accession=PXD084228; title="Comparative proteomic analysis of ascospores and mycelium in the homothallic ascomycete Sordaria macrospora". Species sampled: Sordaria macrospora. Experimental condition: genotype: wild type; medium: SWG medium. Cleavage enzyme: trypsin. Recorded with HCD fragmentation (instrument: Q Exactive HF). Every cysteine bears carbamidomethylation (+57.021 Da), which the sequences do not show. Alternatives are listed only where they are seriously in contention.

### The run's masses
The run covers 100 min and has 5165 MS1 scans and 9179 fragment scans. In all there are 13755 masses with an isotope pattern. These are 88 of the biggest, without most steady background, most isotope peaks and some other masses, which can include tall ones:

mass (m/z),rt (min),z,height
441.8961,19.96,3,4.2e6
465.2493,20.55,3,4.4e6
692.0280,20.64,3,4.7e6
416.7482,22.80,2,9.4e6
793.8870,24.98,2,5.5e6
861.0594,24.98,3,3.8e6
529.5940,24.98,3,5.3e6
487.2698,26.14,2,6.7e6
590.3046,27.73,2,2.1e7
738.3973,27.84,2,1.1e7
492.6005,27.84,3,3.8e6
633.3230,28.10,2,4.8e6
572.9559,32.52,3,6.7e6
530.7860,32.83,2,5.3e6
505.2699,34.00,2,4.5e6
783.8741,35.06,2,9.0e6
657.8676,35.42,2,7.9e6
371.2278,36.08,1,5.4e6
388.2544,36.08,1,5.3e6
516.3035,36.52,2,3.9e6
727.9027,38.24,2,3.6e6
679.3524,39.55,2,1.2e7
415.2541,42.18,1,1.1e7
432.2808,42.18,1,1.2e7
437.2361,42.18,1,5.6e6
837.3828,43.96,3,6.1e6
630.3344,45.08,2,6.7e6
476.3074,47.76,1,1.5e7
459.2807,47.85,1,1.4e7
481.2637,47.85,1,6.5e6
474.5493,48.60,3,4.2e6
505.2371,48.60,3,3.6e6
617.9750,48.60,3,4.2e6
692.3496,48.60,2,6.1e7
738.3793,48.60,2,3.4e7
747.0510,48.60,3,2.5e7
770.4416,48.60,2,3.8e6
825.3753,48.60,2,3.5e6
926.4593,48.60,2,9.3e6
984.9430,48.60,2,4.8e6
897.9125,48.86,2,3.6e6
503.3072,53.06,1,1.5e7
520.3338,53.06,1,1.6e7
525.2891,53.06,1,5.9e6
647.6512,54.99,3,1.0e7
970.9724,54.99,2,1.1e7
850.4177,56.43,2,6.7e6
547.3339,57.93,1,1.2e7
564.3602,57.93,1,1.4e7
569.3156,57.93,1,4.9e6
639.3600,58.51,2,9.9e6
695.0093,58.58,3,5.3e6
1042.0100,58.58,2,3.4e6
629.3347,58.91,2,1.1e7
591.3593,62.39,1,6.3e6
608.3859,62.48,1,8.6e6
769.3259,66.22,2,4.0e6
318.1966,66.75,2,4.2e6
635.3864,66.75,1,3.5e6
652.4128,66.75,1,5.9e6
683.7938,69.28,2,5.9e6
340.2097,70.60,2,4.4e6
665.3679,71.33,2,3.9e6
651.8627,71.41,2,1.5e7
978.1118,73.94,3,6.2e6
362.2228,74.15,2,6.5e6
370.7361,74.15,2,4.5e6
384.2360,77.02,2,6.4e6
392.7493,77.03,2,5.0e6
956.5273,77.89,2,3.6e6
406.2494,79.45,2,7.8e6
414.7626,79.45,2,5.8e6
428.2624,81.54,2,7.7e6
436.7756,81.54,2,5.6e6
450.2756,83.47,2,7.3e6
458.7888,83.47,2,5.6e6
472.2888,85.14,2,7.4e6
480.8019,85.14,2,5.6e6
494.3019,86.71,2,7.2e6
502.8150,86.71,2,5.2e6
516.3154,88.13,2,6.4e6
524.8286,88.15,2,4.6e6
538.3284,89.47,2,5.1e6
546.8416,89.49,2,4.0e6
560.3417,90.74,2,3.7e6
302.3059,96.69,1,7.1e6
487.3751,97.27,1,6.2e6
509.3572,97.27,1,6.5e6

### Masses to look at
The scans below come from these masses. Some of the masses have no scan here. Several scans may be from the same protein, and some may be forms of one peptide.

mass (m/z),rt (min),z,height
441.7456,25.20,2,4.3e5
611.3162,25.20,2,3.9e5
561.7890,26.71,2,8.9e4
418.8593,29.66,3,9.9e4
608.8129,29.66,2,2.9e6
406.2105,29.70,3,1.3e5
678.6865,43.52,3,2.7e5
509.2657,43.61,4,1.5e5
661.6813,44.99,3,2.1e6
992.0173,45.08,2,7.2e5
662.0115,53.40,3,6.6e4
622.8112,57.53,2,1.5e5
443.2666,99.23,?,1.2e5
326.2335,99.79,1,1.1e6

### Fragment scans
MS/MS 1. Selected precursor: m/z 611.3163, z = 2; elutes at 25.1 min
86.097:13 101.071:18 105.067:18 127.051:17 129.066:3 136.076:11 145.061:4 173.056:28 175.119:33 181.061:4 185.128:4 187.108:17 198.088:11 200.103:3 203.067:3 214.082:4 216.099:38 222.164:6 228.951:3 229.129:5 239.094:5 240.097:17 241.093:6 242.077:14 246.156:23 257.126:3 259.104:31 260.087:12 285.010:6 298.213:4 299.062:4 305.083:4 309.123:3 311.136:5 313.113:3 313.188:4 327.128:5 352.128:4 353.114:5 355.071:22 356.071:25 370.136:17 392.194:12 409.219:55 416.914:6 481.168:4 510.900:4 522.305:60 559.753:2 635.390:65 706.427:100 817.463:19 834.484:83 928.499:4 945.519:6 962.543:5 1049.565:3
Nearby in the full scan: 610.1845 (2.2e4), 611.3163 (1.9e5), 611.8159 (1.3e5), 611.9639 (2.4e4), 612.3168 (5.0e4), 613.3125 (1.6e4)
Explained peaks:
y1 +R 175.12
y2 +A 246.16
y3 +Y 409.22
y4 +L 522.31
y5 +L 635.39
y6 +A 706.43
y7 +Q 834.48
y8 +Q 962.54
y9 +S 1049.57
b2 +GD 173.06
b3 +S 260.09
y2-17 229.13
y3-17 392.19
y7-17 817.46
y8-17 945.52
b3-18 242.08
b4-18 370.14
a2 145.06
int. AL 185.13
int. SQ-18 198.09
int. QA 200.10
int. DS 203.07
int. SQ 216.10
int. QQ 257.13
int. ALL 298.21
int. QAL 313.19
imm L/I 86.10
imm Q 101.07
imm Y 136.08
Candidate sequences:
- GDSQQALLYAR - 99%
Source protein: Clustered mitochondria protein homolog (CLU1, A0A8S8ZTN5)

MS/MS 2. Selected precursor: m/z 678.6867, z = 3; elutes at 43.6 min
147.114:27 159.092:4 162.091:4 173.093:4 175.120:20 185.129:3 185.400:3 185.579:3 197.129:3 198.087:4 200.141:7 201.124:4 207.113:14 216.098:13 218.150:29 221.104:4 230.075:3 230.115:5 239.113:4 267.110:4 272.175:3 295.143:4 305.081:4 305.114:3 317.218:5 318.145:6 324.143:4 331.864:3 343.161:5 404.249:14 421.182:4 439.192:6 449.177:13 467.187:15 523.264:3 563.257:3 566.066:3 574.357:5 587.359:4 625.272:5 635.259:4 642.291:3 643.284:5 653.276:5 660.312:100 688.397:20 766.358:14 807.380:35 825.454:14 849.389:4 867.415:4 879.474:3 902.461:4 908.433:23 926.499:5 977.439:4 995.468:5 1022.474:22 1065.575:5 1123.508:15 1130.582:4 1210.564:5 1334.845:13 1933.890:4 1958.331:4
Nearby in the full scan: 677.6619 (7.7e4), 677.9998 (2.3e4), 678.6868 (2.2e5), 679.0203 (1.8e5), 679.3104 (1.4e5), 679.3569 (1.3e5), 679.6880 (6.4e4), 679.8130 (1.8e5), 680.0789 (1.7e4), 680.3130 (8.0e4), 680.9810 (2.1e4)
Explained peaks:
y1 +K 147.11
y2 +A 218.15
y3 +V 317.22
y4 +S 404.25
y6 +AV 574.36
y7 +N 688.40
y8 +H 825.45
y9 +T 926.50
b4 467.19
b5 +W 653.28
b6 +L 766.36
b7 +T 867.42
b8 +Q 995.47
y2-18 200.14
y2-17 201.12
b4-18 449.18
b5-18 635.26
b7-18 849.39
b8-18 977.44
b14-17^2+ 807.38
a2 173.09
a4 439.19
a5 625.27
imm W 159.09
Candidate sequences:
- EAEHWLTQLTHNAVSVAK - 99%
Source protein: Clustered mitochondria protein homolog (CLU1, A0A8S8ZTN5)

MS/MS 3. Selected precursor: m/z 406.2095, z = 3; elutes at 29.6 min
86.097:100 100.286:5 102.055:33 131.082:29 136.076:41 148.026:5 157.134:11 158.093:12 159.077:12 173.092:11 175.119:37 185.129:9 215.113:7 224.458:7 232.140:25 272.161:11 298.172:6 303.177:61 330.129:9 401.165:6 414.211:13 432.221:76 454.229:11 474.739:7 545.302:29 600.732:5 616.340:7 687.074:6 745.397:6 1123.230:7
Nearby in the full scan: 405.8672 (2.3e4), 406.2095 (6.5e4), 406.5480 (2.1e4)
Explained peaks:
y1 +R 175.12
y2 +G 232.14
y3 +A 303.18
y4 +E 432.22
y5 +L 545.30
y6 +A 616.34
b2 +SA 159.08
b3 +L 272.16
y1-17 158.09
y2-17 215.11
y4-18 414.21
b5-18 454.23
a2 131.08
int. AL-28 157.13
int. AL 185.13
int. AEE 330.13
int. AEEA 401.17
imm L/I 86.10
imm E 102.06
Candidate sequences:
- SALAEEALEAGR - 99%
Source protein: Clustered mitochondria protein homolog (CLU1, A0A8S8ZTN5)

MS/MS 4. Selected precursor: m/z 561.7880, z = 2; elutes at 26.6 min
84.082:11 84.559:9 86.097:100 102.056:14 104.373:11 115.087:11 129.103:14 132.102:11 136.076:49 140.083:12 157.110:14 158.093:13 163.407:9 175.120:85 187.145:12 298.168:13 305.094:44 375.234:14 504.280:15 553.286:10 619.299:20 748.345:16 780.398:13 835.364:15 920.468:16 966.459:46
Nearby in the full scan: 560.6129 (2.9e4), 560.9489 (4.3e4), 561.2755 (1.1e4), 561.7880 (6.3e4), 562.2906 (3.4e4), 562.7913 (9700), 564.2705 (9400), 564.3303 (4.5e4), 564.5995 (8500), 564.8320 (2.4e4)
Explained peaks:
y1 +R 175.12
y3 +SL 375.23
y4 +E 504.28
y6 +FE 780.40
y7 +W 966.46
b4 619.30
b5 +E 748.35
b6 +S 835.36
y1-18 157.11
y1-17 158.09
imm L/I 86.10
imm E 102.06
Candidate sequences:
- RWFEESLR - 99%
Source protein: Clustered mitochondria protein homolog (CLU1, A0A8S8ZTN5)

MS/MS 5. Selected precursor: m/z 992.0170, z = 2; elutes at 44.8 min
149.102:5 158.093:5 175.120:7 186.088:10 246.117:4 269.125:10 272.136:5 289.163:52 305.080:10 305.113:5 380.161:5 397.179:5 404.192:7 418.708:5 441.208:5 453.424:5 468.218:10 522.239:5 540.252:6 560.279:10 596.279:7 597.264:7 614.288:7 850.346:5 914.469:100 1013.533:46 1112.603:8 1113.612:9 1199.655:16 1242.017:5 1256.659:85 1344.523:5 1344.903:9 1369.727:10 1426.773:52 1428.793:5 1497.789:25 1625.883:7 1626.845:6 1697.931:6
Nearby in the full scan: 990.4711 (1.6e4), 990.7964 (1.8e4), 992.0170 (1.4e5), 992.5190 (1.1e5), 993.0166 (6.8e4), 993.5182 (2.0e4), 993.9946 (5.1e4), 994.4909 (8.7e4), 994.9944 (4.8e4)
Explained peaks:
y1 +R 175.12
y2 +N 289.16
y3 +D 404.19
y5 +GV 560.28
y9 914.47
y10 +V 1013.53
y11 +V 1112.60
y12 +S 1199.66
y13 +G 1256.66
y14 +I 1369.73
y15 +G 1426.77
y16 +A 1497.79
y18 +GA 1625.88
b2 +NA 186.09
b8 614.29
y2-17 272.14
b3-18 269.13
b5-18 397.18
b6-18 468.22
b8-18 596.28
b8-17 597.26
a2 158.09
y11 isotope 1113.61
Candidate sequences:
- NATAGAAGIGSVVPSAVGVDNR - 99%
Source protein: Clustered mitochondria protein homolog (CLU1, A0A8S8ZTN5)

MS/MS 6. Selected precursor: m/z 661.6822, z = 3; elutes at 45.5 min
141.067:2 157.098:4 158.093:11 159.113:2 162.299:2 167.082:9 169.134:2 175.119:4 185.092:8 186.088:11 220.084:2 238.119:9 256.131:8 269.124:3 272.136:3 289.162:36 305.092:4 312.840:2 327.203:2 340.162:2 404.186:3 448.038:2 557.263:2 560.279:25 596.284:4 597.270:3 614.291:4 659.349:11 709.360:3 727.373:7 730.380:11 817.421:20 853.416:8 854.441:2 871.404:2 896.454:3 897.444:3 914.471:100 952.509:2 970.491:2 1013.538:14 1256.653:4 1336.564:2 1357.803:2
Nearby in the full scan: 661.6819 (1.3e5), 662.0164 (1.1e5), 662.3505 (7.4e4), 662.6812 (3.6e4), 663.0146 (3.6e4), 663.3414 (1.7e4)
Same neutral mass as scan 5, at another charge. Recurring here: that scan's b8, y1, y2, y3, y5, y9, y10 and y13.
Explained peaks:
y1 +R 175.12
y2 +N 289.16
y3 +D 404.19
y5 +GV 560.28
y6 +V 659.35
y7 +A 730.38
y8 +S 817.42
y9 +P 914.47
y10 +V 1013.54
y13 +GSV 1256.65
b2 +NA 186.09
b7 557.26
b8 +G 614.29
b9 +I 727.37
b12 +GSV 970.49
y2-17 272.14
y9-18 896.45
y9-17 897.44
b3-18 269.12
b4-18 340.16
b8-18 596.28
b8-17 597.27
b9-18 709.36
b11-18 853.42
a2 158.09
int. VG 157.10
int. PS-18 167.08
int. PS 185.09
int. PSA-18 238.12
int. PSA 256.13
int. AVGV 327.20
Candidate sequences:
- NATAGAAGIGSVVPSAVGVDNR - 99%
Source protein: Clustered mitochondria protein homolog (CLU1, A0A8S8ZTN5)

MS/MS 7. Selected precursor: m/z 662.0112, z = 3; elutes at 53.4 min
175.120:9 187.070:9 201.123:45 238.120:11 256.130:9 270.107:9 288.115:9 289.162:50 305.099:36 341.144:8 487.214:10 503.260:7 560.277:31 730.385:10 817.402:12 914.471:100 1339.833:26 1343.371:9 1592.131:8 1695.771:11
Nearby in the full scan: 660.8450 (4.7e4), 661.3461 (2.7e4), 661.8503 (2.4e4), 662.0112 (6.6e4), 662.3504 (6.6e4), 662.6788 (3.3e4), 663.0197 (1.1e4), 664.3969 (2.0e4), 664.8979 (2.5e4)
Compared with scan 6, this peptide measures about 0.99 Da heavier. Recurring here: scan 6's y1, y2, y5, y7, y8 and y9. Moved by the same mass: scan 6's b2 to 187.07.
Explained peaks:
y1 +R 175.12
y2 +N 289.16
y4 +VD 503.26
y5 +G 560.28
y7 +AV 730.39
y8 +S 817.40
y9 +P 914.47
b2 +N[Deamidated]A 187.07
b3 +T 288.12
b6 +AGA 487.21
b3-18 270.11
b4-18 341.14
int. PSA-18 238.12
int. PSA 256.13
Candidate sequences:
- N[Deamidated]ATAGAAGIGSVVPSAVGVDNR - 90%
Source protein: Clustered mitochondria protein homolog (CLU1, A0A8S8ZTN5)

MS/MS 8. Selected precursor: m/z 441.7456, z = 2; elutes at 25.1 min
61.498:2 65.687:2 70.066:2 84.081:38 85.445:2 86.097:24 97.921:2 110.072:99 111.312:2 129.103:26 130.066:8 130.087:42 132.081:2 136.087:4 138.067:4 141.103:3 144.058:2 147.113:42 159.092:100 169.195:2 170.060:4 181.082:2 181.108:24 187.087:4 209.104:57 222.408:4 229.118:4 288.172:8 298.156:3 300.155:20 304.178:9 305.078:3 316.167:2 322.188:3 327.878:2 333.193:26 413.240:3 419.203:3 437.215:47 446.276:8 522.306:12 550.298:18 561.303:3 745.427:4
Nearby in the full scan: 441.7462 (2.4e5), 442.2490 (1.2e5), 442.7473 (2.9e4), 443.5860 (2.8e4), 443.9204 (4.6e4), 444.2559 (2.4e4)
Explained peaks:
y1 +K 147.11
y2 +W 333.19
y3 +L 446.28
y4 +D 561.30
y6 +AL 745.43
b2 +HA 209.10
b3 +L 322.19
b4 +D 437.22
b5 +L 550.30
y1-18 129.10
y1-17 130.09
y2-17 316.17
b3-18 304.18
b4-18 419.20
a2 181.11
a5 522.31
int. LD 229.12
int. ALD 300.16
int. ALDL 413.24
imm K-17 84.08
imm L/I 86.10
imm H 110.07
imm W 159.09
Candidate sequences:
- HALDLWK - 99%
Source protein: Clustered mitochondria protein homolog (CLU1, A0A8S8ZTN5)

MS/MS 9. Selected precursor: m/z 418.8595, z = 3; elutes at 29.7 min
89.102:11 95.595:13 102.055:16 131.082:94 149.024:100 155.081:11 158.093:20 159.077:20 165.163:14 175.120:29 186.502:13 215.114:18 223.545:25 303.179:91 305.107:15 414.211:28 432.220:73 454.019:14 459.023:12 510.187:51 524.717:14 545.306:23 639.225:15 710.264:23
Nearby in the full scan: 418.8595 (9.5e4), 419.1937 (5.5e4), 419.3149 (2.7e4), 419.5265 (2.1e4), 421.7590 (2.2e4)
Compared with scan 3, the neutral mass is about 37.95 Da heavier. Shared peaks include scan 3's b2, y1, y3, y4 and y5.
Explained peaks:
y1 +R 175.12
y3 +AG 303.18
y4 +E 432.22
y5 +L 545.31
b2 +SA 159.08
b5 +LAE[Cation:Ca] 510.19
b6 +E 639.23
b7 +A 710.26
y1-17 158.09
y2-17 215.11
y4-18 414.21
a2 131.08
imm E 102.06
Candidate sequences:
- SALAEEALEAGR, carrying a calcium ion in place of two protons (+37.947 Da) at an undetermined site - 90%
Source protein: Clustered mitochondria protein homolog (CLU1, A0A8S8ZTN5)

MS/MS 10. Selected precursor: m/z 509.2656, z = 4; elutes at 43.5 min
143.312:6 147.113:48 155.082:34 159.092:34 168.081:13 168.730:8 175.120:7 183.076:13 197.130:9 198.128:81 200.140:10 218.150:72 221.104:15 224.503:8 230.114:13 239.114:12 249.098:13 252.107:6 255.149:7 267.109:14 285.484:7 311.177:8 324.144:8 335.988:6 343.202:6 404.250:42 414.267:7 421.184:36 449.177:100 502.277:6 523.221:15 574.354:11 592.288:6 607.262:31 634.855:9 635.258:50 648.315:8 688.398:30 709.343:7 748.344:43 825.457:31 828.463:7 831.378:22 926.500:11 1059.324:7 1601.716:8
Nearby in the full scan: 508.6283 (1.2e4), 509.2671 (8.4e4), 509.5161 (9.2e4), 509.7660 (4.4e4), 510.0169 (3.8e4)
The same neutral mass as scan 2, at another charge and at about the same time. The peaks in common include scan 2's y1, y2, y4, y6, y7, y8 and y9.
Explained peaks:
y1 +K 147.11
y2 +A 218.15
y4 +SV 404.25
y6 +AV 574.35
y7 +N 688.40
y8 +H 825.46
y9 +T 926.50
y12^2+ +TQL 634.86
y2-18 200.14
b2-18 183.08
b4-18 449.18
b5-18 635.26
b6-18 748.34
int. TH-18 221.10
int. TQ 230.11
int. TH 239.11
int. EH-18 249.10
int. HN 252.11
int. EH 267.11
int. HW 324.14
imm W 159.09
Candidate sequences:
- EAEHWLTQLTHNAVSVAK - 90%
Source protein: Clustered mitochondria protein homolog (CLU1, A0A8S8ZTN5)

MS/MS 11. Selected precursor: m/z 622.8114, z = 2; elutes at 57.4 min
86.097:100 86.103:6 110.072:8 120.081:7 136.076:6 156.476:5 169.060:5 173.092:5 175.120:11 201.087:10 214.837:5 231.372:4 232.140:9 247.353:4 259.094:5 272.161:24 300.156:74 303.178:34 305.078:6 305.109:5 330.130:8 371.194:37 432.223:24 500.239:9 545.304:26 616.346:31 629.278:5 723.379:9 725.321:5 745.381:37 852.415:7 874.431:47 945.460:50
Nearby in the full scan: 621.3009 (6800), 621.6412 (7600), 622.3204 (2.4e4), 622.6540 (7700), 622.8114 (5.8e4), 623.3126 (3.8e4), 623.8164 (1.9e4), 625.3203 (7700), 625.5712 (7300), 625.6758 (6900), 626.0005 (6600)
Compared with scan 3, this peptide measures about 28.00 Da heavier. Shared peaks include that scan's y1, y2, y3, y4, y5 and y6. Shifted by that mass: that scan's b3 to 300.16.
Explained peaks:
y1 +R 175.12
y2 +G 232.14
y3 +A 303.18
y4 +E 432.22
y5 +L 545.30
y6 +A 616.35
y7 +E 745.38
y8 +E 874.43
y9 +A 945.46
b3 +[Formyl]-SAL 300.16
b4 +A 371.19
b5 +E 500.24
b6 +E 629.28
b2-18 169.06
a3 272.16
int. AE-28 173.09
int. AE 201.09
int. EE 259.09
int. AEE 330.13
imm L/I 86.10
Candidate sequences:
- [Formyl]-SALAEEALEAGR - 90%
Source protein: Clustered mitochondria protein homolog (CLU1, A0A8S8ZTN5)

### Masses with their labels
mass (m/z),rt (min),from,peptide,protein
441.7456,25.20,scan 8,HALDLWK,CLU1
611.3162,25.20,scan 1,GDSQQALLYAR,CLU1
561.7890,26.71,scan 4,RWFEESLR,CLU1
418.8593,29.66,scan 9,SALAEEALEAGR + a calcium ion in place of two protons (+37.947 Da) (site open),CLU1
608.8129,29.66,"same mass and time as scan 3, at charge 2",SALAEEALEAGR,CLU1
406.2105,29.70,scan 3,SALAEEALEAGR,CLU1
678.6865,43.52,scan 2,EAEHWLTQLTHNAVSVAK,CLU1
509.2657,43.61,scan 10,EAEHWLTQLTHNAVSVAK,CLU1
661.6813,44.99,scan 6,NATAGAAGIGSVVPSAVGVDNR,CLU1
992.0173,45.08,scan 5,NATAGAAGIGSVVPSAVGVDNR,CLU1
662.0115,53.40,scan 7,N[Deamidated]ATAGAAGIGSVVPSAVGVDNR,CLU1
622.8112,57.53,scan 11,[Formyl]-SALAEEALEAGR,CLU1
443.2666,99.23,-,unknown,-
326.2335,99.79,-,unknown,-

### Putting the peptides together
- Scans 1, 2, 3, 4, 5, 6, 7, 8, 9, 10 and 11: 6 peptides of Clustered mitochondria protein homolog (CLU1, A0A8S8ZTN5). These scans cover residues 893-904, 994-1011, 1043-1050, 1107-1124 and 1144-1165 of its 1199 residues.